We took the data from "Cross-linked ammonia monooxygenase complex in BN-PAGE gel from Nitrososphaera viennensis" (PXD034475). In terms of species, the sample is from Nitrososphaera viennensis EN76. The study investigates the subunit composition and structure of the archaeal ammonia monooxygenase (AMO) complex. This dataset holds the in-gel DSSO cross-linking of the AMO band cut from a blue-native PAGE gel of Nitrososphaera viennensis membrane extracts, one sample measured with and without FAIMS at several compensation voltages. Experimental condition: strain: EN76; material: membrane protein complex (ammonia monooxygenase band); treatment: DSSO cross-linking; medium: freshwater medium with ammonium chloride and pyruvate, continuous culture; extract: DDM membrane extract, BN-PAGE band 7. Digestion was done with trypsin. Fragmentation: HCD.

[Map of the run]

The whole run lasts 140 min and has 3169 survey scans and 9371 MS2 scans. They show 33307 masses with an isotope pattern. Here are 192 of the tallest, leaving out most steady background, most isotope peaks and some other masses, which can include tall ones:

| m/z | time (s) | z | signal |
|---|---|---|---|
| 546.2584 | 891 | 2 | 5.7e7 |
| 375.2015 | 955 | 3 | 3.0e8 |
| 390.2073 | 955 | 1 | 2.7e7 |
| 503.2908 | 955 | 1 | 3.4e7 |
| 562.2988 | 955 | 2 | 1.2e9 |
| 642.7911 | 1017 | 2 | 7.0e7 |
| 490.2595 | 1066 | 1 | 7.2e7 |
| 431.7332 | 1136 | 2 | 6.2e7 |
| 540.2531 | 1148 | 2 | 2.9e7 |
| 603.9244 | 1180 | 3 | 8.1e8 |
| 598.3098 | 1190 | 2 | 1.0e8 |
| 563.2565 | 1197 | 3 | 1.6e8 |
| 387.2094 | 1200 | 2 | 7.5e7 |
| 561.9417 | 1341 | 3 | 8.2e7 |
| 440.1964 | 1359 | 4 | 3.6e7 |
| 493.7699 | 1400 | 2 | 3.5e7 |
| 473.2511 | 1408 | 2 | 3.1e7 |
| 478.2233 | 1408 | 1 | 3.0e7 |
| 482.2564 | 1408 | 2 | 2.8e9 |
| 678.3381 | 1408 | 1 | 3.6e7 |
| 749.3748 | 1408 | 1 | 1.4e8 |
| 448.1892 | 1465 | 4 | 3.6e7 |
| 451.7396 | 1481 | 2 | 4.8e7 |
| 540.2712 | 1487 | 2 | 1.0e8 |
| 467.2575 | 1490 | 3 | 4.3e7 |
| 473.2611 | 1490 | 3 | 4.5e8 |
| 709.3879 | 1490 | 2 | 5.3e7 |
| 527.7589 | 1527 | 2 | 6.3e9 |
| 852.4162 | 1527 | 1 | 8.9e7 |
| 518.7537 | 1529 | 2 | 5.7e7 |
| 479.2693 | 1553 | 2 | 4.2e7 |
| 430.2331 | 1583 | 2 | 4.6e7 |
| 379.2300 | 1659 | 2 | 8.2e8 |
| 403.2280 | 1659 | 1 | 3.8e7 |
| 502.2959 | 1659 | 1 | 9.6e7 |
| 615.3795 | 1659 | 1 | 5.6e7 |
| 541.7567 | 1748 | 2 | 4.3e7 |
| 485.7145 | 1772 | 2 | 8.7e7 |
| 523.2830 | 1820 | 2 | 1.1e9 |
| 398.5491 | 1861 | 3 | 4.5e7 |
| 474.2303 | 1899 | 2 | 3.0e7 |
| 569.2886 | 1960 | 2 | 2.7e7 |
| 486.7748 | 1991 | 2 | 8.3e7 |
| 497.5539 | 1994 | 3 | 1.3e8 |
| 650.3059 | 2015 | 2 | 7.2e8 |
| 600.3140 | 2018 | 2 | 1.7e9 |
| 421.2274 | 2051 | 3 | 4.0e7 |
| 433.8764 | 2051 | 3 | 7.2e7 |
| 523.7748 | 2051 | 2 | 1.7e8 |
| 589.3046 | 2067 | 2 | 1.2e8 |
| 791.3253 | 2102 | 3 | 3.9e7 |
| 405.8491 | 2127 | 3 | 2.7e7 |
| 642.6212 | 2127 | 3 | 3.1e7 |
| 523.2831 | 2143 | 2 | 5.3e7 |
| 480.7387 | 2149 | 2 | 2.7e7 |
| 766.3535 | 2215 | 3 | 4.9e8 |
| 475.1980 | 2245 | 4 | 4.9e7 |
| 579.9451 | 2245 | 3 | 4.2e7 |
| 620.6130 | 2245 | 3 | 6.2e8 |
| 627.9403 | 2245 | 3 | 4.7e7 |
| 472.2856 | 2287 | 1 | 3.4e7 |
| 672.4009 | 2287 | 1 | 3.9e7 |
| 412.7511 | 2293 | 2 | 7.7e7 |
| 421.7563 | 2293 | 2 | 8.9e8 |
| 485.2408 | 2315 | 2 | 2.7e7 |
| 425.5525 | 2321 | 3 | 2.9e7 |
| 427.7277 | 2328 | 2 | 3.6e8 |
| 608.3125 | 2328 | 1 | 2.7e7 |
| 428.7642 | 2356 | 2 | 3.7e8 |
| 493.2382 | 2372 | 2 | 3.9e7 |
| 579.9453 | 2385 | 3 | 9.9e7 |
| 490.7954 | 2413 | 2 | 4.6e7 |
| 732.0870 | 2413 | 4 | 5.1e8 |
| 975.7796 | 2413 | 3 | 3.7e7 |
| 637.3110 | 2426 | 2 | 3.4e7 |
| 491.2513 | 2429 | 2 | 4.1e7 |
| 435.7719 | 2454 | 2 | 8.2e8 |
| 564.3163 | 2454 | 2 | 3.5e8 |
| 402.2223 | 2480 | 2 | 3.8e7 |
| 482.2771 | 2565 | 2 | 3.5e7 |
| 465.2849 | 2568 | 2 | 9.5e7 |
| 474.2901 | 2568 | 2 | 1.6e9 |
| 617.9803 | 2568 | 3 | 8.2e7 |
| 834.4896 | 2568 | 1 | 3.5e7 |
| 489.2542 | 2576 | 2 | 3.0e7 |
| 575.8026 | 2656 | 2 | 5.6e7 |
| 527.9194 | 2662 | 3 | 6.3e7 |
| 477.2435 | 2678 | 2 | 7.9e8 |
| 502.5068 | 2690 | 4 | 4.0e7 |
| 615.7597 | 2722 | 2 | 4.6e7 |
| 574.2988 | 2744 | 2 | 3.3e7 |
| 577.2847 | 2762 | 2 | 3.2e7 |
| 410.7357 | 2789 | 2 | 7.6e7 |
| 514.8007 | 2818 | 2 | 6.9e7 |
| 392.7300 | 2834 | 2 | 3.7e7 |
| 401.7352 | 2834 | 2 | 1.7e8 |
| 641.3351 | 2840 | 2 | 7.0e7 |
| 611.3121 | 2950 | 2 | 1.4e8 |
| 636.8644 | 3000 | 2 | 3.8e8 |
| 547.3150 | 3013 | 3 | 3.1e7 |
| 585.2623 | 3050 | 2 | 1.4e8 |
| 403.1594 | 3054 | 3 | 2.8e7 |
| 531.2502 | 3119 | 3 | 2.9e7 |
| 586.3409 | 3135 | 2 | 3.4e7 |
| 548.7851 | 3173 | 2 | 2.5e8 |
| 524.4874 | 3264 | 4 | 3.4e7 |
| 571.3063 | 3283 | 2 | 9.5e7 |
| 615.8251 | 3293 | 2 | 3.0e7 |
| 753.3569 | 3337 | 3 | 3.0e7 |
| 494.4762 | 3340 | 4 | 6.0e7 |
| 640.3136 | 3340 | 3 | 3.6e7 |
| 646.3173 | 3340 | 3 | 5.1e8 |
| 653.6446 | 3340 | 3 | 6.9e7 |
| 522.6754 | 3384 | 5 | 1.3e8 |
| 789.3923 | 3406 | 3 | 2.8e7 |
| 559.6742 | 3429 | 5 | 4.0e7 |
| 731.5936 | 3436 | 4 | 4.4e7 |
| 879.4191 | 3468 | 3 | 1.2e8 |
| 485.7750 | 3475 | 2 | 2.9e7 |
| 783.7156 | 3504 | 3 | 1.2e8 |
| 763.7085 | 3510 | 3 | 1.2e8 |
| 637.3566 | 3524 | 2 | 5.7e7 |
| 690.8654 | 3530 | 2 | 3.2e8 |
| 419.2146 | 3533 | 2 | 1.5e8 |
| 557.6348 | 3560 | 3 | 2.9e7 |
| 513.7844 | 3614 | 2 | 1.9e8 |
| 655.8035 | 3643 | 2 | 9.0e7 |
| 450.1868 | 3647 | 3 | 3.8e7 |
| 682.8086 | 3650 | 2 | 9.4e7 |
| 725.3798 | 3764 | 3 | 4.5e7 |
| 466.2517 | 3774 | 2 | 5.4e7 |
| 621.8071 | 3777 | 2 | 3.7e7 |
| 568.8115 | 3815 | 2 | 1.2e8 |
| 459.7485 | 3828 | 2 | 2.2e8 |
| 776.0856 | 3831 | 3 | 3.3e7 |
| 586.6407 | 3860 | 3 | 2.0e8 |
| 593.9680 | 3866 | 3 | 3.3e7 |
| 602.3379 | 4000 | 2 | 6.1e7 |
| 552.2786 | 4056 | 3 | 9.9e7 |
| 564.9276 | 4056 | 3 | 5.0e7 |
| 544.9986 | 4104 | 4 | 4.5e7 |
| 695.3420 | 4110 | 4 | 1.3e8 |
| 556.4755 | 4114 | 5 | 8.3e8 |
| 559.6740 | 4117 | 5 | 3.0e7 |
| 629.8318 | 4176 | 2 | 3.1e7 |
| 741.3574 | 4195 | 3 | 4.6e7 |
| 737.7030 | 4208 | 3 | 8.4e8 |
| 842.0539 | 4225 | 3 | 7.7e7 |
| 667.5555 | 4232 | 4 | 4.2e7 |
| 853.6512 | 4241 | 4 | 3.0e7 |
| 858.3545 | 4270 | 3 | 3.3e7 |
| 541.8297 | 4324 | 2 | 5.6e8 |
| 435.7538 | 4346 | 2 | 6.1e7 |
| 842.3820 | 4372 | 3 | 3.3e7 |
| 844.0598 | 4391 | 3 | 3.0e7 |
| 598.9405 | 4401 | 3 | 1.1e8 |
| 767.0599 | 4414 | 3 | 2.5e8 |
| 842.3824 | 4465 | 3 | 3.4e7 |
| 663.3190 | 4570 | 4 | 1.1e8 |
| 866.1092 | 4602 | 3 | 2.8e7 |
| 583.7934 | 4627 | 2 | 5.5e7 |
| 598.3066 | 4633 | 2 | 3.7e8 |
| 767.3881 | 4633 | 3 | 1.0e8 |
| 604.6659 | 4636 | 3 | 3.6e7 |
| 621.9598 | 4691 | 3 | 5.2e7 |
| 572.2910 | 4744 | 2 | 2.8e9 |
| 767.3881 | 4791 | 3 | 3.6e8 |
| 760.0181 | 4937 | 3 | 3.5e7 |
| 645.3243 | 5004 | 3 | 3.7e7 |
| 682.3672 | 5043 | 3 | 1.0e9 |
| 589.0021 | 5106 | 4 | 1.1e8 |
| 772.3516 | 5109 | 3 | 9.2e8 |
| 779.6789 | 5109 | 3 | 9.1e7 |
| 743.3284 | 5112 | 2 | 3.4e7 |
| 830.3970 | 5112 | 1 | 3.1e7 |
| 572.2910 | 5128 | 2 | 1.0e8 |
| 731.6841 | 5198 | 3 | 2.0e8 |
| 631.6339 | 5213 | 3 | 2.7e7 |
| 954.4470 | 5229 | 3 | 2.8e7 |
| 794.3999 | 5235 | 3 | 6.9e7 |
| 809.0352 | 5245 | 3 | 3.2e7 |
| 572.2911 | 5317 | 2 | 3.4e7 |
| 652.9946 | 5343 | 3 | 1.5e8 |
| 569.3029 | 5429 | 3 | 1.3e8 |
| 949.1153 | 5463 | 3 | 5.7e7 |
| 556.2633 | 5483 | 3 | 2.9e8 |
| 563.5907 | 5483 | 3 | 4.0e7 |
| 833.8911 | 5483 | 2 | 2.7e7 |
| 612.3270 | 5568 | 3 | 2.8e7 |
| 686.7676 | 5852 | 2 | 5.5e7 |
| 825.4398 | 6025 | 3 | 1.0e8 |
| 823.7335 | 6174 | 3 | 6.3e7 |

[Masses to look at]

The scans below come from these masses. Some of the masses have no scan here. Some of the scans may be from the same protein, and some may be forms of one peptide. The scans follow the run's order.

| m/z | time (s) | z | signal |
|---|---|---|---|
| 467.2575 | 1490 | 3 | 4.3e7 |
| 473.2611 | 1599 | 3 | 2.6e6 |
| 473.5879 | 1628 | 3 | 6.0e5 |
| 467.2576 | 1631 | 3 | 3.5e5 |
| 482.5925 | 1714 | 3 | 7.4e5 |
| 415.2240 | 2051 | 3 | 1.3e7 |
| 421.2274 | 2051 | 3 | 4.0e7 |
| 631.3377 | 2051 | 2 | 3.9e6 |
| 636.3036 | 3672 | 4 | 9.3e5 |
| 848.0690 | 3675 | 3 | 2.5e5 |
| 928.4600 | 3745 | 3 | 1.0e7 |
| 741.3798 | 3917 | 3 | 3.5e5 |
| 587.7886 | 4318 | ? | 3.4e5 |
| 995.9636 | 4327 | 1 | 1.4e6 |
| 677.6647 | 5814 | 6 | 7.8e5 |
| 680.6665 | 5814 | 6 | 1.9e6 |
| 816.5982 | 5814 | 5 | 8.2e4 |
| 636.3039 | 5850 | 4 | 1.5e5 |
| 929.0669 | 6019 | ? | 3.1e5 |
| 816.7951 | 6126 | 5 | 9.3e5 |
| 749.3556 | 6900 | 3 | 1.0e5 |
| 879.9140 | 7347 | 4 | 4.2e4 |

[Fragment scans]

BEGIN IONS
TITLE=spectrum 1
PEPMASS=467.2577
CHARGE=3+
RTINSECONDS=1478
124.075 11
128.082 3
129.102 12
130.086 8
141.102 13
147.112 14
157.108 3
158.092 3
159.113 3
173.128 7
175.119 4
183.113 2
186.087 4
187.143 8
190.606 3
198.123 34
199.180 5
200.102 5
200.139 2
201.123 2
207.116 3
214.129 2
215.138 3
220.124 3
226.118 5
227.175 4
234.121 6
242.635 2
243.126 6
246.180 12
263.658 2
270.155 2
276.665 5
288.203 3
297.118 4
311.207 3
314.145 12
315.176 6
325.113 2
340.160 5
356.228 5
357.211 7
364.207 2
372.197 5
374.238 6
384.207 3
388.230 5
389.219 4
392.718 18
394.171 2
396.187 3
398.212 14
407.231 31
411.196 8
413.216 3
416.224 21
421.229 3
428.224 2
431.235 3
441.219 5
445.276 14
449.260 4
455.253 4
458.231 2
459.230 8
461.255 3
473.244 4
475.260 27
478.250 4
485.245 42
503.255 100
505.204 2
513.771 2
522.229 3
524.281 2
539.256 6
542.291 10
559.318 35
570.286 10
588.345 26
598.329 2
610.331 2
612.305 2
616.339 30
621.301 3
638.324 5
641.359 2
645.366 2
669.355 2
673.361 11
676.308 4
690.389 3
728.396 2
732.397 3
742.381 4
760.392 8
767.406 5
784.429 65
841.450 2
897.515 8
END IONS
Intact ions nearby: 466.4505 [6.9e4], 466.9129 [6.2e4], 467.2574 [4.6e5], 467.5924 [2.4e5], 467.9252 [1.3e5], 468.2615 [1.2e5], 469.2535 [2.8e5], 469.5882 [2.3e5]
Annotated peaks: 129.102 (y1-H2O); 130.086 (y1-NH3); 147.112 (y1); 158.092 (b3^2); 173.128 (int(SL-CO)); 183.113 (int(SL-H2O)); 186.087 (int(NA)); 200.102 (b4-NH3^2); 201.123 (int(SL)); 214.129 (b2); 226.118 (int(GS[Dehydrated]V)); 243.126 (b5-H2O^2); 246.180 (y2); 314.145 (int(NAQ)); 315.176 (b3); 340.160 (int(GS[Dehydrated]VN)); 356.228 (y3-H2O); 357.211 (y3-NH3); 364.207 (y7^2); 374.238 (y3); 384.207 (y8-NH3^2); 388.230 (a4); 392.718 (y8^2); 398.212 (b4-H2O); 413.216 (int(VNAQ)); 416.224 (b4); 421.229 (b9^2); 445.276 (y4); 449.260 (y9^2); 461.255 (prec-H2O^3); 475.260 (a5); 478.250 (b10^2); 485.245 (b5-H2O); 503.255 (b5); 513.771 (b11^2); 542.291 (y5-NH3); 559.318 (y5); 588.345 (a6); 598.329 (b6-H2O); 616.339 (b6); 641.359 (y6-NH3); 645.366 (a7); 673.361 (b7); 742.381 (b8); 767.406 (y8-NH3); 784.429 (y8); 841.450 (b9); 897.515 (y9)
Peptide: RGTTSLGS[Dehydrated]VNAQVK
Confidence in the match: 80%

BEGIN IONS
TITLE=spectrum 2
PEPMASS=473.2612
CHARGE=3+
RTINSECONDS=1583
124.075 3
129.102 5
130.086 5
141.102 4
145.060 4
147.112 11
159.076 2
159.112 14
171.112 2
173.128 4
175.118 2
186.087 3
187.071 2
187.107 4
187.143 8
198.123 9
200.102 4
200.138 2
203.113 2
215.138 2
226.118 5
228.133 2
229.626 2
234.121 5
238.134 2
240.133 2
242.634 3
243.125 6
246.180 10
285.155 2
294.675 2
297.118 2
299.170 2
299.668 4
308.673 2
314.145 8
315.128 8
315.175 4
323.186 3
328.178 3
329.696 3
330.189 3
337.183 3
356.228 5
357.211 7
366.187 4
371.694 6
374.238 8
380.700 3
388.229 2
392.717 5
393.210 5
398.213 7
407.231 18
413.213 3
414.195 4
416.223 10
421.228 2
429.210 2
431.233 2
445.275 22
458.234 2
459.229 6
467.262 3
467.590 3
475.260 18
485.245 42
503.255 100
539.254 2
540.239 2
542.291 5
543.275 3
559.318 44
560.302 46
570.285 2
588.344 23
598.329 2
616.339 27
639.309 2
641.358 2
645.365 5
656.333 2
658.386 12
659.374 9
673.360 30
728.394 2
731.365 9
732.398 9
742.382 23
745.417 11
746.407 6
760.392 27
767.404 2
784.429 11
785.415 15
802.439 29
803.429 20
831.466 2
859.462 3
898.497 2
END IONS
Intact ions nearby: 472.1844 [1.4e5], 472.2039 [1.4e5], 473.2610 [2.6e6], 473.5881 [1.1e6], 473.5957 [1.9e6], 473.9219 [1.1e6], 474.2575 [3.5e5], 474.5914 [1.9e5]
Annotated peaks: 129.102 (y1-H2O); 130.086 (y1-NH3); 145.060 (int(GS)); 147.112 (y1); 159.076 (int(GT)); 159.112 (int(SV-CO)); 171.112 (int(LG)); 186.087 (int(NA)); 187.107 (int(SV)); 200.102 (b4-NH3^2); 200.138 (int(QV-CO)); 228.133 (int(QV)); 243.125 (b5-H2O^2); 246.180 (y2); 285.155 (int(VNA)); 299.170 (int(AQV)); 299.668 (b6-H2O^2); 308.673 (b6^2); 314.145 (int(NAQ)); 315.175 (b3); 328.178 (b7-H2O^2); 329.696 (y6^2); 337.183 (b7^2); 356.228 (y3-H2O); 357.211 (y3-NH3); 371.694 (b8-H2O^2); 374.238 (y3); 380.700 (b8^2); 388.229 (a4); 392.717 (y8-H2O^2); 393.210 (y8-NH3^2); 398.213 (b4-H2O); 413.213 (int(VNAQ)); 416.223 (b4); 421.228 (b9-H2O^2); 445.275 (y4); 467.262 (prec-H2O^3); 467.590 (prec-NH3^3); 475.260 (a5); 485.245 (b5-H2O); 503.255 (b5); 542.291 (y5-NH3); 559.318 (y5); 588.344 (a6); 598.329 (b6-H2O); 616.339 (b6); 641.358 (y6-NH3); 645.365 (a7); 656.333 (b7-NH3); 658.386 (y6); 673.360 (b7); 728.394 (y7-NH3); 732.398 (a8); 742.382 (b8-H2O); 745.417 (y7); 760.392 (b8); 784.429 (y8-H2O); 785.415 (y8-NH3); 802.439 (y8); 831.466 (a9); 859.462 (b9); 898.497 (y9-NH3)
Peptide: RGTTSLGSVNAQVK
Confidence in the match: 99%

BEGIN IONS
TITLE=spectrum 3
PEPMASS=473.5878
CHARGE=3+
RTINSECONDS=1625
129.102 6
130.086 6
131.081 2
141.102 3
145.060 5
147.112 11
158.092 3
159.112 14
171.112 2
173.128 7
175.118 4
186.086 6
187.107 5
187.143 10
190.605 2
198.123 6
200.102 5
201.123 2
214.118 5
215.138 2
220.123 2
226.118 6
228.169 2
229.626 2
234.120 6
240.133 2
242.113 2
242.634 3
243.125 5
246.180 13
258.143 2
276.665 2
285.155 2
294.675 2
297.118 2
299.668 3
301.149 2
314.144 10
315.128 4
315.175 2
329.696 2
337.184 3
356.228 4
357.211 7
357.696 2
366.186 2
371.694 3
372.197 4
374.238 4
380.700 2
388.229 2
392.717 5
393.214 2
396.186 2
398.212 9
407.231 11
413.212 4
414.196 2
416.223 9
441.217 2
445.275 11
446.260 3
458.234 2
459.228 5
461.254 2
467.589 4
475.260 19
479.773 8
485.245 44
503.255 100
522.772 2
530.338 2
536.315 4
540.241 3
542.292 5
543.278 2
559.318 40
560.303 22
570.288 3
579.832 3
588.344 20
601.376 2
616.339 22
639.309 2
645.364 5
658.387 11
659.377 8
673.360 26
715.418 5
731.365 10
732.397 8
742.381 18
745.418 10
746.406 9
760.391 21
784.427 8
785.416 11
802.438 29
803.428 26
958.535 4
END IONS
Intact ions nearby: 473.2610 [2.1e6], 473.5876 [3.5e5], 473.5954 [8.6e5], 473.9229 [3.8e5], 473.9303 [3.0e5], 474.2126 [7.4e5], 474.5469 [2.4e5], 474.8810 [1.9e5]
Annotated peaks: 129.102 (y1-H2O); 130.086 (y1-NH3); 145.060 (int(GS)); 147.112 (y1); 158.092 (b3^2); 159.112 (int(SV-CO)); 171.112 (int(LG)); 173.128 (int(SL-CO)); 186.086 (int(NA)); 187.107 (int(SV)); 200.102 (b4-NH3^2); 201.123 (int(SL)); 214.118 (int(VN)); 228.169 (y2-H2O); 240.133 (int(SLG-H2O)); 243.125 (b5-H2O^2); 246.180 (y2); 258.143 (int(SLG)); 285.155 (int(VNA)); 299.668 (b6-H2O^2); 301.149 (int(SVN)); 314.144 (int(NAQ)); 315.175 (b3); 329.696 (y6^2); 337.184 (b7^2); 356.228 (y3-H2O); 357.211 (y3-NH3); 371.694 (b8-H2O^2); 372.197 (b8-H2O^2 iso1); 374.238 (y3); 380.700 (b8^2); 388.229 (a4); 392.717 (y8-H2O^2); 393.214 (y8-NH3^2); 398.212 (b4-H2O); 413.212 (int(VNAQ)); 416.223 (b4); 445.275 (y4); 467.589 (prec-NH3^3); 475.260 (a5); 485.245 (b5-H2O); 503.255 (b5); 522.772 (b11^2); 542.292 (y5-NH3); 559.318 (y5); 588.344 (a6); 616.339 (b6); 645.364 (a7); 658.387 (y6); 673.360 (b7); 732.397 (a8); 742.381 (b8-H2O); 745.418 (y7); 760.391 (b8); 784.427 (y8-H2O); 785.416 (y8-NH3); 802.438 (y8)
Peptide: RGTTSLGSVNAQVK as its M+1 isotope
Confidence in the match: 70%
Not ruled out: RGTTSLGSVN[Deamidated]AQVK (20%)

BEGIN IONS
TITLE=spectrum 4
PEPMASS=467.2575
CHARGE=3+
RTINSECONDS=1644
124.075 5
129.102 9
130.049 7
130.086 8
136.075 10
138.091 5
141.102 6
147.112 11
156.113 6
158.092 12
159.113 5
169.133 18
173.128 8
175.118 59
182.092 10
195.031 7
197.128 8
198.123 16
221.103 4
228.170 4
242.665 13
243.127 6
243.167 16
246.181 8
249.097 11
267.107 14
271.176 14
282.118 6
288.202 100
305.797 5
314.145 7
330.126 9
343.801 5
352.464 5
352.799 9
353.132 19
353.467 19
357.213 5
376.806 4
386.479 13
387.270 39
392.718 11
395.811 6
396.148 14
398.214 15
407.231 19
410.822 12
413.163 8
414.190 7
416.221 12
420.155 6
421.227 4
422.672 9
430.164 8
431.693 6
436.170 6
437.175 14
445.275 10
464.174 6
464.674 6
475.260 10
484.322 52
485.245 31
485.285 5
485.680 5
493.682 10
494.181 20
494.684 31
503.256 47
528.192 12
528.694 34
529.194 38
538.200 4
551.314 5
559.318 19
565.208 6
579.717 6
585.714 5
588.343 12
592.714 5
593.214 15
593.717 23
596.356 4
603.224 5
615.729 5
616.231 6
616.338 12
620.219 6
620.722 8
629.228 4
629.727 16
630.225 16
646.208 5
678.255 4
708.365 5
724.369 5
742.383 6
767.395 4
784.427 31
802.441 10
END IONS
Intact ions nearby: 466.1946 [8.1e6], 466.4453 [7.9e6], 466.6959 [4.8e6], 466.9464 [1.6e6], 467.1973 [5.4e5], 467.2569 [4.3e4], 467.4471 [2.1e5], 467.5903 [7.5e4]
Annotated peaks: none
Peptide: unknown

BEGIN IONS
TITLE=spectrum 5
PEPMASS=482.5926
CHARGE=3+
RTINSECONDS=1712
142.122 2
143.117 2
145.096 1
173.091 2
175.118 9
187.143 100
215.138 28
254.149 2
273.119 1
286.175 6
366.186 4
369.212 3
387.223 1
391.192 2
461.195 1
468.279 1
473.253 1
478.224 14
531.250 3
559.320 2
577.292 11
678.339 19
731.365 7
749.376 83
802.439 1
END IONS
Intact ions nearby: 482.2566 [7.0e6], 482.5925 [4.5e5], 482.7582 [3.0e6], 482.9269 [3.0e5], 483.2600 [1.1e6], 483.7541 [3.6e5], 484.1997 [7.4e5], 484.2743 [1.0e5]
Annotated peaks: none
Peptide: no peptide assigned

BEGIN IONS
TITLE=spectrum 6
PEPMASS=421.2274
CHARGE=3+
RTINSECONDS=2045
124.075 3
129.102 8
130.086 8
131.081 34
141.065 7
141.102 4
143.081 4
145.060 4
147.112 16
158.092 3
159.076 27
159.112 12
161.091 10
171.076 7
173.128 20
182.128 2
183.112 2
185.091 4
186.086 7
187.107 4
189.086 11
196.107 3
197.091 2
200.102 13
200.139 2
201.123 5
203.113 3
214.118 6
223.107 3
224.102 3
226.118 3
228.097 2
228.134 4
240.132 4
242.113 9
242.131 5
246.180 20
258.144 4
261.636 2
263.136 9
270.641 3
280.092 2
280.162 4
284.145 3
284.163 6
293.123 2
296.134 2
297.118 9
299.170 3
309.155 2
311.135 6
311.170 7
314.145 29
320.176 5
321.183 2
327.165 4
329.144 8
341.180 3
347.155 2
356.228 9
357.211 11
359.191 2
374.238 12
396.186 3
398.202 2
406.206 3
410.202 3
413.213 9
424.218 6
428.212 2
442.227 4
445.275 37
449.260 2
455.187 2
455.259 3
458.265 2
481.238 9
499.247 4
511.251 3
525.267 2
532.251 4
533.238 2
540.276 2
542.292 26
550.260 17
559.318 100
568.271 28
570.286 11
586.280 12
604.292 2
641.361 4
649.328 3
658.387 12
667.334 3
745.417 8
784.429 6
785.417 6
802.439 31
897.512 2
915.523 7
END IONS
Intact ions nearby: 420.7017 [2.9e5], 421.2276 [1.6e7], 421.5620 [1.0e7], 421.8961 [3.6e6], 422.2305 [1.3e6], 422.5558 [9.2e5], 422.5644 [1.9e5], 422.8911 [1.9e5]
Relative to scan 2, this peptide measures about 156.10 Da lighter. The peaks in common include that scan's y1, y2, y3, y4, y5, y6, y7 and y8. Moved by the same mass: scan 2's b3 to 159.076 (b2 here), b5 to 347.155 (b4 here), b8 to 604.292 (b7 here).
Annotated peaks: 129.102 (y1-H2O); 130.086 (y1-NH3); 131.081 (a2); 141.065 (b2-H2O); 145.060 (int(GS)); 147.112 (y1); 158.092 (int(NA-CO)); 159.076 (b2); 159.112 (int(SV-CO)); 161.091 (int(TS-CO)); 171.076 (int(TS-H2O)); 173.128 (int(SL-CO)); 183.112 (int(SL-H2O)); 186.086 (int(NA)); 187.107 (int(SV)); 189.086 (int(TS)); 200.102 (int(AQ)); 200.139 (int(QV-CO)); 201.123 (int(SL)); 214.118 (int(VN)); 228.134 (int(QV)); 240.132 (int(SLG-H2O)); 242.113 (b3-H2O); 246.180 (y2); 258.144 (int(SLG)); 280.162 (y5^2); 299.170 (int(AQV)); 314.145 (int(NAQ)); 321.183 (y6-NH3^2); 329.144 (b4-H2O); 347.155 (b4); 356.228 (y3-H2O); 357.211 (y3-NH3); 359.191 (int(TSLG)); 374.238 (y3); 413.213 (int(VNAQ)); 442.227 (b5-H2O); 445.275 (y4); 449.260 (y9-H2O^2); 458.265 (y9^2); 499.247 (b6-H2O); 542.292 (y5-NH3); 559.318 (y5); 586.280 (b7-H2O); 604.292 (b7); 641.361 (y6-NH3); 658.387 (y6); 745.417 (y7); 784.429 (y8-H2O); 785.417 (y8-NH3); 802.439 (y8); 897.512 (y9-H2O); 915.523 (y9)
Peptide: GTTSLGSVNAQVK
Confidence in the match: 99%

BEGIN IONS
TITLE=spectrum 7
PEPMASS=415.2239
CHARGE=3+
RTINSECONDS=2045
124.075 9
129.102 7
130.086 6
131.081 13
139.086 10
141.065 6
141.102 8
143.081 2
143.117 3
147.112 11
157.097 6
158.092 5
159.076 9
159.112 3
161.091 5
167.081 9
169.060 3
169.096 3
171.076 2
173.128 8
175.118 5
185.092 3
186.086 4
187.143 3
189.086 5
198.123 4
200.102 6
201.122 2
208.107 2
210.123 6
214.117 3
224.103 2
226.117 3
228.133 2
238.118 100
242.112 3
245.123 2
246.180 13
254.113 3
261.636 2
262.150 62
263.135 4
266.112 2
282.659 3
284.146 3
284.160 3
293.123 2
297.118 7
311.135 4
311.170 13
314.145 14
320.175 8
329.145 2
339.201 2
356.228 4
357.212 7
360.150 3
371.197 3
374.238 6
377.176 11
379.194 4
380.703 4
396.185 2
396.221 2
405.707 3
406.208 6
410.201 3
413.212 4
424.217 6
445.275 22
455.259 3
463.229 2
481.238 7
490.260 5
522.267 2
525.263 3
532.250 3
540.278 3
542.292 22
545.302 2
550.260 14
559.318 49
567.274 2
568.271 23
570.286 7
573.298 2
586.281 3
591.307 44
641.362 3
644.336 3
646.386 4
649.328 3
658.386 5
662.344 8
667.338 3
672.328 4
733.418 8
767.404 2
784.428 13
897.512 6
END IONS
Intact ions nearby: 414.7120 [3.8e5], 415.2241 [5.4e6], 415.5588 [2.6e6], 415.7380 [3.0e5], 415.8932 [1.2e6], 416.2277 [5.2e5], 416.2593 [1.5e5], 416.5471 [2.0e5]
Relative to scan 6, this peptide measures about 18.01 Da lighter. Shared peaks include scan 6's b2, y1, y2, y3, y4, y5 and y6. Moved by the same mass: that scan's b4 to 329.145, b7 to 586.281.
Annotated peaks: 129.102 (y1-H2O); 130.086 (y1-NH3); 131.081 (a2); 141.065 (b2-H2O); 147.112 (y1); 159.076 (b2); 214.117 (a3); 224.103 (b3-H2O); 242.112 (b3); 246.180 (y2); 284.160 (int(T[Dehydrated]SL)); 311.135 (b4-H2O); 314.145 (int(NAQ)); 329.145 (b4); 356.228 (y3-H2O); 357.212 (y3-NH3); 374.238 (y3); 413.212 (int(VNAQ)); 424.217 (b5-H2O); 445.275 (y4); 481.238 (b6-H2O); 542.292 (y5-NH3); 559.318 (y5); 568.271 (b7-H2O); 586.281 (b7); 641.362 (y6-NH3); 658.386 (y6); 667.338 (b8-H2O); 784.428 (y8-H2O); 897.512 (y9-H2O)
Peptide: GTT[Dehydrated]SLGSVNAQVK
Confidence in the match: 65%
Not ruled out: GT[Dehydrated]TSLGSVNAQVK (10%); GTTS[Dehydrated]LGSVNAQVK (10%)

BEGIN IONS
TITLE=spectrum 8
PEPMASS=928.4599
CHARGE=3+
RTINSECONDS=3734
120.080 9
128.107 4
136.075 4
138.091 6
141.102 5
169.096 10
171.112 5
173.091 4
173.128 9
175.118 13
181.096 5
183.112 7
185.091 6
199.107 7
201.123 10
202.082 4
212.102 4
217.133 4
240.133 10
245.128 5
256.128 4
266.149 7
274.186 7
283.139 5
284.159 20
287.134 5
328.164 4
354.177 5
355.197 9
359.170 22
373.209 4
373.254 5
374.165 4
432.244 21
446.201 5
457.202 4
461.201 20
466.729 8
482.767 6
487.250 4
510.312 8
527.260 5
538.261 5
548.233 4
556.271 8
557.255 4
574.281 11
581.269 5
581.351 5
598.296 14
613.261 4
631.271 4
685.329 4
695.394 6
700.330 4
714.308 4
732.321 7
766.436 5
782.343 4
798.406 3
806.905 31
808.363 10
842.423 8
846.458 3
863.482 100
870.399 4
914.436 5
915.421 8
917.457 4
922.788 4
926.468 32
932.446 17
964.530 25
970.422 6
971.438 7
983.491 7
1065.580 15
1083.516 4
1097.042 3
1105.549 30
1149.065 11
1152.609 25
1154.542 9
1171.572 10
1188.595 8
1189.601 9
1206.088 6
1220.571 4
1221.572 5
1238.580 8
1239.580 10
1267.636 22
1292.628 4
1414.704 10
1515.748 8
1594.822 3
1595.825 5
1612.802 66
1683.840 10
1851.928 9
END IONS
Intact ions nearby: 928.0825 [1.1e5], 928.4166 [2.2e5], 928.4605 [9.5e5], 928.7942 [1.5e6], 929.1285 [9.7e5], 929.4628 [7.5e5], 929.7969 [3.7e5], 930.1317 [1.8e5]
Annotated peaks: 120.080 (F immonium); 141.102 (int(PA-CO)); 169.096 (int(PA)); 171.112 (int(PT-CO)); 173.091 (int(TA)); 173.128 (a2); 175.118 (y1); 181.096 (int(PT-H2O)); 183.112 (b2-H2O); 185.091 (int(SP)); 199.107 (int(PT)); 201.123 (b2); 202.082 (int(NS)); 212.102 (int(NP)); 217.133 (int(PF-CO)); 240.133 (int(PAA)); 245.128 (int(PF)); 274.186 (y2); 283.139 (int(NPA)); 284.159 (b3-H2O); 287.134 (int(TAN)); 354.177 (int(NPAA)); 355.197 (b4-H2O); 359.170 (int(PFN)); 373.209 (b4); 373.254 (y3); 374.165 (int(TANS)); 432.244 (y8^2); 446.201 (int(NSPF)); 461.201 (int(PTFD)); 482.767 (y9^2); 487.250 (b5); 510.312 (y4); 527.260 (int(PFNPA)); 548.233 (int(PTFDS)); 556.271 (b6-H2O); 557.255 (b6-NH3); 574.281 (b6); 581.351 (y5); 598.296 (int(PFNPAA)); 695.394 (y6); 766.436 (y7); 806.905 (y15^2); 842.423 (y16^2); 846.458 (y8-NH3); 863.482 (y8); 914.436 (b9-H2O); 915.421 (b9-NH3); 917.457 (y18-H2O^2); 922.788 (prec-NH3^3); 926.468 (y18^2); 932.446 (b9); 964.530 (y9); 983.491 (y19^2); 1065.580 (y10); 1083.516 (b11-NH3); 1097.042 (y21-NH3^2); 1105.549 (y21^2); 1149.065 (y22^2); 1152.609 (y11); 1154.542 (b12-NH3); 1171.572 (b12); 1267.636 (y12); 1414.704 (y13); 1515.748 (y14); 1612.802 (y15); 1683.840 (y16); 1851.928 (y18)
Peptide: VTTANSPFNPAAPTFDSTTPANAHVVR
Confidence in the match: 99%

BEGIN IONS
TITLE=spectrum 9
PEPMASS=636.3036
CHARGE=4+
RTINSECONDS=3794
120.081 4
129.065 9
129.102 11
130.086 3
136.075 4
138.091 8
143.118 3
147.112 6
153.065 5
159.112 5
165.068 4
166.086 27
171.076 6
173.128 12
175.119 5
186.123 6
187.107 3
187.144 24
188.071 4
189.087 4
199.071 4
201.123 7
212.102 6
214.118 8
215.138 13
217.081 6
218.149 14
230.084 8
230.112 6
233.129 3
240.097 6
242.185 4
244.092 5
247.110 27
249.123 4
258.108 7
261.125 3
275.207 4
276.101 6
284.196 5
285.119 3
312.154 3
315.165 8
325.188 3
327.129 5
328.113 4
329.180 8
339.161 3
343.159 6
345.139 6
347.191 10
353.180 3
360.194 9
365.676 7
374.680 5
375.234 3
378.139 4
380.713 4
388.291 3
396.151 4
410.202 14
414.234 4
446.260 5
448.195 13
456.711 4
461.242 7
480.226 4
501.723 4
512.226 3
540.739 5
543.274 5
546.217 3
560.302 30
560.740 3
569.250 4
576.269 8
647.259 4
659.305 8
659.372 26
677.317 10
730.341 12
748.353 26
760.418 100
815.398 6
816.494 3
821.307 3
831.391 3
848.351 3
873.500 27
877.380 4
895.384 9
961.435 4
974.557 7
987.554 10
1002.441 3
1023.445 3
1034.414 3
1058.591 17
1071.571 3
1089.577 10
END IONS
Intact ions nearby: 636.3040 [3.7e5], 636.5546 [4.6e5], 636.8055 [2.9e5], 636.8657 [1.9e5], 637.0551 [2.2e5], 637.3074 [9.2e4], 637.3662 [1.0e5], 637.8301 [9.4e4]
Annotated peaks: 129.102 (y1-H2O); 130.086 (y1-NH3); 147.112 (y1); 171.076 (int(ST-H2O)); 186.123 (int(VN-CO)); 187.144 (int(IT-CO)); 189.087 (int(ST)); 199.071 (int(TD-H2O)); 201.123 (y2-NH3); 212.102 (int(TQ-H2O)); 214.118 (int(VN)); 215.138 (int(IT)); 217.081 (int(TD)); 218.149 (y2); 230.112 (int(TQ)); 233.129 (int(M[Oxidation]I-CO)); 244.092 (int(QD)); 247.110 (b2); 261.125 (int(M[Oxidation]I)); 276.101 (int(M[Oxidation]Q)); 315.165 (int(TVN)); 327.129 (int(TQD-H2O)); 329.180 (y3-H2O); 343.159 (int(NVE)); 345.139 (int(TQD)); 347.191 (y3); 360.194 (b3); 380.713 (y7^2); 414.234 (int(TVNV)); 446.260 (y4); 461.242 (b4); 543.274 (y5-NH3); 560.302 (y5); 576.269 (b5); 659.305 (b6-H2O); 659.372 (y6); 677.317 (b6); 730.341 (b7-H2O); 748.353 (b7); 760.418 (y7); 815.398 (y16-H2O^2); 831.391 (b8-CH4SO); 873.500 (y8); 877.380 (b8-H2O); 895.384 (b8); 974.557 (y9); 1023.445 (b9); 1071.571 (y10-H2O); 1089.577 (y10)
Peptide: VM[Oxidation]ITDTAM[Oxidation]QGGSTQDTITVNVEAK
Confidence in the match: 99%

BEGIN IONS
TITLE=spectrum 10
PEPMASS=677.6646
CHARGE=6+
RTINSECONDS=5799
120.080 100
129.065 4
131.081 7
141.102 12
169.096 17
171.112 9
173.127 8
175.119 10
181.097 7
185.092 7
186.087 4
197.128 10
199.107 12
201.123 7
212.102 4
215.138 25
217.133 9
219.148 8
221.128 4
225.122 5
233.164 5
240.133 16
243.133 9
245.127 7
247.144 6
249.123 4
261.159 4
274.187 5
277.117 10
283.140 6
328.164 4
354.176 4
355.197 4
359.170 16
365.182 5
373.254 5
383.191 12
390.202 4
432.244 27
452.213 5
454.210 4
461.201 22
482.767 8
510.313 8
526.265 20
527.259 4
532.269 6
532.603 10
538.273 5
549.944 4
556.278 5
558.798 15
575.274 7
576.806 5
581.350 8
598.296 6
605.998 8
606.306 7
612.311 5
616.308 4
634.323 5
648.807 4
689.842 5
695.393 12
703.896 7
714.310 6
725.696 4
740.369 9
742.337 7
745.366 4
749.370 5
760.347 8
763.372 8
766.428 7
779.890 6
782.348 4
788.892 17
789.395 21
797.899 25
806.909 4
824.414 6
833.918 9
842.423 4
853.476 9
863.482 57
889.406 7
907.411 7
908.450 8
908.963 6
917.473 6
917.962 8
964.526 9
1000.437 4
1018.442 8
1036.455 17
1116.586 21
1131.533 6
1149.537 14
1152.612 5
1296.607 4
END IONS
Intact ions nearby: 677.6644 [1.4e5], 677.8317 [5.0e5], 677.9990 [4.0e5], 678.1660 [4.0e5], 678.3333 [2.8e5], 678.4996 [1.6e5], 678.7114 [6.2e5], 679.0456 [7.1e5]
Annotated peaks: none
Peptide: unknown

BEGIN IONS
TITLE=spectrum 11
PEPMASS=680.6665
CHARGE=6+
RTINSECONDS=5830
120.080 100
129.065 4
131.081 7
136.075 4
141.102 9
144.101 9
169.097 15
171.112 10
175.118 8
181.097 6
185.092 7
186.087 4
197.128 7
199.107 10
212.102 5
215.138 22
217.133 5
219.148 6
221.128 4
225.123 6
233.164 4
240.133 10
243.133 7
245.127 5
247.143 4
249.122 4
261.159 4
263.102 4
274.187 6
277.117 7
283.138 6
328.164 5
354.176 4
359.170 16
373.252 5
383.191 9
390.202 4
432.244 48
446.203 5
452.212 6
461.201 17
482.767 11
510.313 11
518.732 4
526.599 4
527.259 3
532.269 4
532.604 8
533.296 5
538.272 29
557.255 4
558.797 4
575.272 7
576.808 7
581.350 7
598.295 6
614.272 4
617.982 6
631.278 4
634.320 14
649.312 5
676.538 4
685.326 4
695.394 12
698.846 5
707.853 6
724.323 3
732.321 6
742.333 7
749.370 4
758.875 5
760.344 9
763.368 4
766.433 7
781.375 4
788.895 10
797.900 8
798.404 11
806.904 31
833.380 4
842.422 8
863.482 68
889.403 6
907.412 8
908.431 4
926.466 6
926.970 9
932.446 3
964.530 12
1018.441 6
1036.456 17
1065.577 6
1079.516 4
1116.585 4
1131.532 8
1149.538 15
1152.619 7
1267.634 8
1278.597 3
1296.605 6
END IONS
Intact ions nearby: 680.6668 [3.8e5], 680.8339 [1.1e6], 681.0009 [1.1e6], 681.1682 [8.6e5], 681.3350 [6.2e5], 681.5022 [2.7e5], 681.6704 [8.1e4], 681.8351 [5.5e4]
Relative to scan 8, the neutral mass is about 1295.60 Da heavier. The peaks in common include that scan's y9, y9^2, y10, y11, y12, y15^2, y16^2 and y18^2.
Annotated peaks: 120.080 (F immonium); 141.102 (int(PA-CO)); 169.097 (int(PA)); 171.112 (int(IG)); 175.118 (y1); 181.097 (int(PT-H2O)); 185.092 (int(SP)); 186.087 (int(GQ)); 199.107 (int(PT)); 212.102 (int(NP)); 215.138 (a2); 217.133 (int(PF-CO)); 219.148 (int(FV-CO)); 221.128 (int(TF-CO)); 225.123 (b2-H2O); 233.164 (int(LF-CO)); 240.133 (int(PAA)); 243.133 (b2); 245.127 (int(PF)); 247.143 (int(FV)); 249.122 (int(TF)); 261.159 (int(LF)); 263.102 (int(FD)); 274.187 (y2); 277.117 (int(FE)); 283.138 (int(NPA)); 354.176 (int(NPAA)); 359.170 (int(PFN)); 373.252 (y3); 383.191 (b4-H2O); 390.202 (int(FEL)); 432.244 (y8^2); 446.203 (int(NSPF)); 461.201 (int(PTFD)); 482.767 (y9^2); 510.313 (y4); 527.259 (int(PFNPA)); 533.296 (y10^2); 538.272 (y15^3); 557.255 (b6-H2O); 576.808 (y11^2); 581.350 (y5); 598.295 (int(PFNPAA)); 614.272 (b7-H2O); 617.982 (y18^3); 634.320 (y12^2); 695.394 (y6); 698.846 (y13-H2O^2); 707.853 (y13^2); 742.333 (b8-H2O); 749.370 (y14-H2O^2); 760.344 (b8); 766.433 (y7); 797.900 (y15-H2O^2); 798.404 (y15-H2O^2 iso1); 806.904 (y15^2); 842.422 (y16^2); 863.482 (y8); 889.403 (b9-H2O); 907.412 (b9); 926.466 (y18^2); 926.970 (y18^2 iso1); 964.530 (y9); 1018.441 (b10-H2O); 1036.456 (b10); 1065.577 (y10); 1131.532 (b11-H2O); 1149.538 (b11); 1152.619 (y11); 1267.634 (y12); 1278.597 (b12-H2O); 1296.605 (b12)
Peptide: EIGTSSGQFELFVTTANSPFNPAAPTFDSTTPANAHVVR
Confidence in the match: 99%

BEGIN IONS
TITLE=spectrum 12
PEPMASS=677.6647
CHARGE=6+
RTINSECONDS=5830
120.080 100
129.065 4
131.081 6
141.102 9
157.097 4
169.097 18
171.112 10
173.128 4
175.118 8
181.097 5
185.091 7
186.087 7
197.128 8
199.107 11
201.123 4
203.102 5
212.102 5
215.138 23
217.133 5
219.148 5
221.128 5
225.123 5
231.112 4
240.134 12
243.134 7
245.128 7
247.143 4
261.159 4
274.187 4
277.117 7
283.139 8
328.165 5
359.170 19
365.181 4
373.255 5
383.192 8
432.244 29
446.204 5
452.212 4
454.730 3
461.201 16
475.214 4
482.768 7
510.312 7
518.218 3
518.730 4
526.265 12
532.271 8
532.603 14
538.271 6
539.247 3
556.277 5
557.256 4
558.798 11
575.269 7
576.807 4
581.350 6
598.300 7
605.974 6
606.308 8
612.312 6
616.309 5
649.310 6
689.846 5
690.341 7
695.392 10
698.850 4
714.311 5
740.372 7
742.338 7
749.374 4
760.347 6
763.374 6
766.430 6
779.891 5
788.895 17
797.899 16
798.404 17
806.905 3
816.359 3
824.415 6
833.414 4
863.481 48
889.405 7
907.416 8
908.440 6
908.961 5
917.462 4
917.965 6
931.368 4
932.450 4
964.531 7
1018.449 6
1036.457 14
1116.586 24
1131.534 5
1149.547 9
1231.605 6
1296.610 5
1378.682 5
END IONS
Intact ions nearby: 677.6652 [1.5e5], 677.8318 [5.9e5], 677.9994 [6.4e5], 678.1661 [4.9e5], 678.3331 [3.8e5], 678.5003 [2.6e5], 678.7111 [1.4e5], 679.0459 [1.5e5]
Compared with scan 11, the neutral mass is about 18.01 Da lighter. Shared peaks include scan 11's y5, y6, y7, y8, y8^2, y9, y9^2 and y11^2. Moved by the same mass, divided by the ion's charge: scan 11's y13^2 to 698.850, y15^2 to 797.899, y15^3 to 532.271, y16^2 to 833.414, y18^2 to 917.462.
Annotated peaks: 120.080 (F immonium); 141.102 (int(PA-CO)); 157.097 (int(SP-CO)); 169.097 (int(PA)); 171.112 (int(IG)); 173.128 (int(VT-CO)); 175.118 (y1); 181.097 (int(PT-H2O)); 185.091 (int(SP)); 186.087 (int(GQ)); 199.107 (int(PT)); 201.123 (int(VT)); 203.102 (int(TT)); 212.102 (int(NP)); 215.138 (a2); 217.133 (int(PF-CO)); 219.148 (int(FV-CO)); 225.123 (b2-H2O); 240.134 (int(PAA)); 243.134 (b2); 245.128 (int(PF)); 247.143 (int(FV)); 261.159 (int(LF)); 274.187 (y2); 277.117 (int(FE)); 283.139 (int(NPA)); 359.170 (int(PFN)); 373.255 (y3); 383.192 (b4-H2O); 432.244 (y8^2); 446.204 (int(NSPF)); 482.768 (y9^2); 510.312 (y4); 532.271 (y15^3); 532.603 (y15^3 iso1); 557.256 (b6-H2O); 575.269 (b6); 576.807 (y11^2); 581.350 (y5); 598.300 (int(PFNPAA)); 616.309 (y12-H2O^2); 689.846 (y13-H2O^2); 690.341 (y13-NH3^2); 695.392 (y6); 698.850 (y13^2); 740.372 (y14-H2O^2); 742.338 (b8-H2O); 749.374 (y14^2); 760.347 (b8); 766.430 (y7); 788.895 (y15-H2O^2); 797.899 (y15^2); 798.404 (y15^2 iso1); 824.415 (y16-H2O^2); 833.414 (y16^2); 863.481 (y8); 889.405 (b9-H2O); 907.416 (b9); 917.462 (y18^2); 917.965 (y18^2 iso1); 964.531 (y9); 1018.449 (b10-H2O); 1036.457 (b10); 1131.534 (b11-H2O); 1149.547 (b11); 1231.605 (y12-H2O); 1296.610 (b12); 1378.682 (y13-H2O)
Peptide: EIGTSSGQFELFVTTANSPFNPAAPTFD[Dehydrated]STTPANAHVVR
Confidence in the match: 50%
Not ruled out: EIGTSSGQFELFVTTANSPFNPAAPTFDST[Dehydrated]TPANAHVVR (15%); EIGTSSGQFELFVTTANSPFNPAAPTFDS[Dehydrated]TTPANAHVVR (10%); EIGTSSGQFELFVTTANSPFNPAAPT[Dehydrated]FDSTTPANAHVVR (10%)

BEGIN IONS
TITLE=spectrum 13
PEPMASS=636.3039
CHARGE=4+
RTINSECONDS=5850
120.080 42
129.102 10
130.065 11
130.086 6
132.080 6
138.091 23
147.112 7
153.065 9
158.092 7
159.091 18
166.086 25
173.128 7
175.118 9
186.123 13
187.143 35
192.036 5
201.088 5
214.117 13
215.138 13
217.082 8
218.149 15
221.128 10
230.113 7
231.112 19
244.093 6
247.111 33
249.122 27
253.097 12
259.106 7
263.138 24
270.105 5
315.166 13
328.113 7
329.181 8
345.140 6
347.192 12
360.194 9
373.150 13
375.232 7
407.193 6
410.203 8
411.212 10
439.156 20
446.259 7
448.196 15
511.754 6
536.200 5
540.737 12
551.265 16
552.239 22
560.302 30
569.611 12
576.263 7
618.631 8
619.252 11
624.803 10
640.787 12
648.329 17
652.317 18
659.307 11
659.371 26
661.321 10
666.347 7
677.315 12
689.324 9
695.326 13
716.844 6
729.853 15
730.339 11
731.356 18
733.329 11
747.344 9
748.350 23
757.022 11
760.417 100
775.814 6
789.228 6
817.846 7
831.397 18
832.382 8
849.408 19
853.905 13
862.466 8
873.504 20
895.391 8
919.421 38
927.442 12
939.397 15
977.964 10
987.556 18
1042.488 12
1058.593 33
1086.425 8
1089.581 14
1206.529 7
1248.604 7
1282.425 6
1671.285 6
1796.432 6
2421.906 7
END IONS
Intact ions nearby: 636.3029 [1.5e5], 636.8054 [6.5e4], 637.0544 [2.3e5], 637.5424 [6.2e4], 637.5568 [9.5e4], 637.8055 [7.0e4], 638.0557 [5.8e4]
The same precursor as scan 9, but 34 min later. Recurring here: that scan's y2, y3, y4, y5, y6, y7, y8 and y10.
Annotated peaks: 129.102 (y1-H2O); 130.086 (y1-NH3); 147.112 (y1); 218.149 (y2); 247.111 (b2); 315.166 (int(TVN)); 329.181 (y3-H2O); 345.140 (int(TQD)); 347.192 (y3); 360.194 (b3); 446.259 (y4); 560.302 (y5); 576.263 (b5); 659.307 (b6-H2O); 659.371 (y6); 677.315 (b6); 730.339 (b7-H2O); 748.350 (b7); 760.417 (y7); 873.504 (y8); 895.391 (b8); 1089.581 (y10)
Peptide: VM[Oxidation]ITDTAM[Oxidation]QGGSTQDTITVNVEAK
Confidence in the match: 99%

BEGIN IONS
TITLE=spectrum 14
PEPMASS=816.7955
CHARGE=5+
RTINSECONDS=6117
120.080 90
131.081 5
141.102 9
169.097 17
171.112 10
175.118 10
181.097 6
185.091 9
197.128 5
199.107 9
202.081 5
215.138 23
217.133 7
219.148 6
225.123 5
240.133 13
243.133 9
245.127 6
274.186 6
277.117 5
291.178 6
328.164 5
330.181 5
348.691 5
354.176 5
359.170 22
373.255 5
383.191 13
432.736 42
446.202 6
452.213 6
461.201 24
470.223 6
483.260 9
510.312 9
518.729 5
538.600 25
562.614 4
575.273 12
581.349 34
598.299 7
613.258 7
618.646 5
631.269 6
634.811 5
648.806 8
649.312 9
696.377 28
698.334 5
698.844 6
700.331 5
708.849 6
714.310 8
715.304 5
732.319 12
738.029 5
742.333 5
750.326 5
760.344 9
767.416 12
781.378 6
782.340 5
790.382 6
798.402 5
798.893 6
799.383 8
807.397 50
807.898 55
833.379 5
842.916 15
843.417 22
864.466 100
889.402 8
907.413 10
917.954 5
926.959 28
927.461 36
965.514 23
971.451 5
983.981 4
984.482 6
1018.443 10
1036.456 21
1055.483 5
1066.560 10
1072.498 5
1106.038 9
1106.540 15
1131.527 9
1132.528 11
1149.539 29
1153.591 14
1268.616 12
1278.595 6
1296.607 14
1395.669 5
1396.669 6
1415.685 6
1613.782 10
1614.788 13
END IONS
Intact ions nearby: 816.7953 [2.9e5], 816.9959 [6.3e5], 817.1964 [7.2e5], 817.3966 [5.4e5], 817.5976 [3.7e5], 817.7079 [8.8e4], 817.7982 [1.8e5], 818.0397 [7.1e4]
Compared with scan 11, the neutral mass is about 0.99 Da heavier. Shared peaks include that scan's b10, b11, b12, y1, y2, y3, y4 and y5. Moved by the same mass, divided by the ion's charge: that scan's y6 to 696.377, y7 to 767.416, y8 to 864.466, y8^2 to 432.736, y9 to 965.514.
Annotated peaks: 120.080 (F immonium); 141.102 (int(PA-CO)); 169.097 (int(PA)); 171.112 (int(IG)); 175.118 (y1); 181.097 (int(PT-H2O)); 185.091 (int(SP)); 199.107 (int(PT)); 202.081 (int(NS)); 215.138 (a2); 217.133 (int(PF-CO)); 225.123 (b2-H2O); 240.133 (int(PAA)); 243.133 (b2); 245.127 (int(PF)); 274.186 (y2); 277.117 (int(FE)); 291.178 (y5^2); 348.691 (y6^2); 354.176 (int(NPAA)); 359.170 (int(PFN)); 373.255 (y3); 383.191 (b4-H2O); 432.736 (y8^2); 446.202 (int(NSPF)); 461.201 (int(PTFD)); 470.223 (b5-H2O); 483.260 (y9^2); 510.312 (y4); 538.600 (y15^3); 581.349 (y5); 598.299 (int(PFNPAA)); 634.811 (y12^2); 696.377 (y6); 742.333 (b8-H2O); 760.344 (b8); 767.416 (y7); 807.397 (y15^2); 807.898 (y15^2 iso1); 842.916 (y16^2); 843.417 (y16^2 iso1); 864.466 (y8); 889.402 (b9-H2O); 907.413 (b9); 917.954 (y18-H2O^2); 926.959 (y18^2); 927.461 (y18^2 iso1); 965.514 (y9); 983.981 (y19^2); 984.482 (y19^2 iso1); 1018.443 (b10-H2O); 1036.456 (b10); 1066.560 (y10); 1106.038 (y21^2); 1106.540 (y21^2 iso1); 1131.527 (b11-H2O); 1132.528 (b11-H2O iso1); 1149.539 (b11); 1153.591 (y11); 1268.616 (y12); 1278.595 (b12-H2O); 1296.607 (b12); 1395.669 (b13); 1396.669 (b13 iso1); 1415.685 (y13); 1613.782 (y15); 1614.788 (y15 iso1)
Peptide: EIGTSSGQFELFVTTANSPFNPAAPTFDSTTPAN[Deamidated]AHVVR
Confidence in the match: 99%

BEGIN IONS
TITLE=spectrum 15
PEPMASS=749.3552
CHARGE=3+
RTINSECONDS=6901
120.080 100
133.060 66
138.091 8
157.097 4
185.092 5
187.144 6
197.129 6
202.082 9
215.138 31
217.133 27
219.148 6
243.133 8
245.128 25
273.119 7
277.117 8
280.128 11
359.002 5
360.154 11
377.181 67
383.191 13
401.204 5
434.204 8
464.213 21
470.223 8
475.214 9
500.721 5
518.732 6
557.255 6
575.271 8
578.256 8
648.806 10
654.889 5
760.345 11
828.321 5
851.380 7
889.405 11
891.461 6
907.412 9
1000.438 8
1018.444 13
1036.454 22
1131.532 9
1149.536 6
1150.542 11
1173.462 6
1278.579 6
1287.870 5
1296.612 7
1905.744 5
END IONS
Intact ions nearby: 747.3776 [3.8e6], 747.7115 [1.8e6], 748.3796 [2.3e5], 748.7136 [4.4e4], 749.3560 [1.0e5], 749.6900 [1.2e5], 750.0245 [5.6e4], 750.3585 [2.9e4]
Compared with scan 11, the neutral mass is about 1832.91 Da lighter. The peaks in common include that scan's b2, b8, b9, b10, b11 and b12.
Annotated peaks: 120.080 (F immonium); 133.060 (y1); 157.097 (int(SP-CO)); 185.092 (int(SP)); 202.082 (int(NS)); 215.138 (a2); 217.133 (int(PF-CO)); 243.133 (b2); 245.128 (int(PF)); 273.119 (int(SGQ)); 277.117 (int(FE)); 280.128 (y2); 360.154 (y3-NH3); 377.181 (y3); 383.191 (b4-H2O); 401.204 (b4); 464.213 (y4); 470.223 (b5-H2O); 557.255 (b6-H2O); 575.271 (b6); 578.256 (y5); 760.345 (b8); 851.380 (y8); 889.405 (b9-H2O); 907.412 (b9); 1018.444 (b10-H2O); 1036.454 (b10); 1131.532 (b11-H2O); 1149.536 (b11); 1296.612 (b12)
Peptide: EIGTSSGQFELFVTTANSPFN
Confidence in the match: 99%

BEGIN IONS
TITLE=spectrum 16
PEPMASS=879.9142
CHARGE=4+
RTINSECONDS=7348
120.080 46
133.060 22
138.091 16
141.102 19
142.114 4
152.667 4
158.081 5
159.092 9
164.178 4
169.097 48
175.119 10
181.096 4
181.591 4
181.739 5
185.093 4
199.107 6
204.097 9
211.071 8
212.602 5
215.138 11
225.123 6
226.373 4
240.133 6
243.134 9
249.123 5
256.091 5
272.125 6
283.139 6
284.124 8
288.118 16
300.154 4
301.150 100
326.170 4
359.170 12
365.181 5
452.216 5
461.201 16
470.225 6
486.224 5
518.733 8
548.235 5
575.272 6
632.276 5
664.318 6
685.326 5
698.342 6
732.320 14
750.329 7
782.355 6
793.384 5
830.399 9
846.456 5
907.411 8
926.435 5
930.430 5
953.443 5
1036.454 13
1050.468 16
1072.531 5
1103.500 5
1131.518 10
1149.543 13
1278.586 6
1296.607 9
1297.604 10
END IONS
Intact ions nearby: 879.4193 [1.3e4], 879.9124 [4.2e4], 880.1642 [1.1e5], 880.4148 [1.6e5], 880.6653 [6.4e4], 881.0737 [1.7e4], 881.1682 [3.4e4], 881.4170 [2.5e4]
Relative to scan 11, this peptide measures about 562.33 Da lighter. Shared peaks include scan 11's b2, b9, b10, b11 and b12. Moved by the same mass: scan 11's y8 to 301.150 (y3 here).
Annotated peaks: 120.080 (F immonium); 133.060 (y1); 141.102 (int(PA-CO)); 169.097 (int(PA)); 181.096 (int(PT-H2O)); 185.093 (int(SP)); 199.107 (int(PT)); 204.097 (y2); 215.138 (a2); 225.123 (b2-H2O); 240.133 (int(PAA)); 243.134 (b2); 249.123 (int(TF)); 283.139 (y3-H2O); 284.124 (y3-NH3); 300.154 (b3); 301.150 (y3); 359.170 (int(PFN)); 461.201 (int(PTFD)); 470.225 (b5-H2O); 548.235 (int(PTFDS)); 575.272 (b6); 907.411 (b9); 1036.454 (b10); 1050.468 (y10); 1103.500 (y11-H2O); 1131.518 (b11-H2O); 1149.543 (b11); 1278.586 (b12-H2O); 1296.607 (b12); 1297.604 (b12 iso1)
Peptide: EIGTSSGQFELFVTTANSPFNPAAPTFDSTTPAN
Confidence in the match: 90%

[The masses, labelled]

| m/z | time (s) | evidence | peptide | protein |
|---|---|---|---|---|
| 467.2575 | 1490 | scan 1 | RGTTSLGS[Dehydrated]VNAQVK (uncertain) | Uncharacterized protein (A0A060HS03), if the peptide is right |
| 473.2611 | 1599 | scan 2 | RGTTSLGSVNAQVK | Uncharacterized protein (A0A060HS03) |
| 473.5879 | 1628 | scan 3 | RGTTSLGSVNAQVK as its M+1 isotope (modification uncertain) | Uncharacterized protein (A0A060HS03) |
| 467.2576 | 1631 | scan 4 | unknown | - |
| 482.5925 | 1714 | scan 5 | unknown | - |
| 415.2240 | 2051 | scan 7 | GTT[Dehydrated]SLGSVNAQVK (site uncertain) | Uncharacterized protein (A0A060HS03) |
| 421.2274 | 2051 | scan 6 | GTTSLGSVNAQVK | Uncharacterized protein (A0A060HS03) |
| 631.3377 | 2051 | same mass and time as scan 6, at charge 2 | GTTSLGSVNAQVK | Uncharacterized protein (A0A060HS03) |
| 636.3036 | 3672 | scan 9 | VM[Oxidation]ITDTAM[Oxidation]QGGSTQDTITVNVEAK | Uncharacterized protein (A0A060HS03) |
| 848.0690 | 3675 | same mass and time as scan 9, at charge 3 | VM[Oxidation]ITDTAM[Oxidation]QGGSTQDTITVNVEAK | Uncharacterized protein (A0A060HS03) |
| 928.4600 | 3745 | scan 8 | VTTANSPFNPAAPTFDSTTPANAHVVR | Uncharacterized protein (A0A060HS03) |
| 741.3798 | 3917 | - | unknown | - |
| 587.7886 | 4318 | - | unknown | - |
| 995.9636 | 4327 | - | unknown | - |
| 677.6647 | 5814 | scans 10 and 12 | EIGTSSGQFELFVTTANSPFNPAAPTFD[Dehydrated]STTPANAHVVR (site uncertain) | Uncharacterized protein (A0A060HS03) |
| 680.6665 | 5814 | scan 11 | EIGTSSGQFELFVTTANSPFNPAAPTFDSTTPANAHVVR | Uncharacterized protein (A0A060HS03) |
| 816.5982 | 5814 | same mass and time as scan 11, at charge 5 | EIGTSSGQFELFVTTANSPFNPAAPTFDSTTPANAHVVR | Uncharacterized protein (A0A060HS03) |
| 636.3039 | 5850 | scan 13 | VM[Oxidation]ITDTAM[Oxidation]QGGSTQDTITVNVEAK | Uncharacterized protein (A0A060HS03) |
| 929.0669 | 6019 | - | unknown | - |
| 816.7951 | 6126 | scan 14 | EIGTSSGQFELFVTTANSPFNPAAPTFDSTTPAN[Deamidated]AHVVR | Uncharacterized protein (A0A060HS03) |
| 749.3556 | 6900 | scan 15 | EIGTSSGQFELFVTTANSPFN | Uncharacterized protein (A0A060HS03) |
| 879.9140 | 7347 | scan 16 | EIGTSSGQFELFVTTANSPFNPAAPTFDSTTPAN | Uncharacterized protein (A0A060HS03) |

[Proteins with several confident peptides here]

- Scans 2, 3, 6, 7, 8, 9, 11, 12, 13, 14, 15 and 16: 7 peptides of Uncharacterized protein (NVIE_016740, A0A060HS03). These scans cover residues 64-140 of its 1202 residues. Scan 1 may belong here too.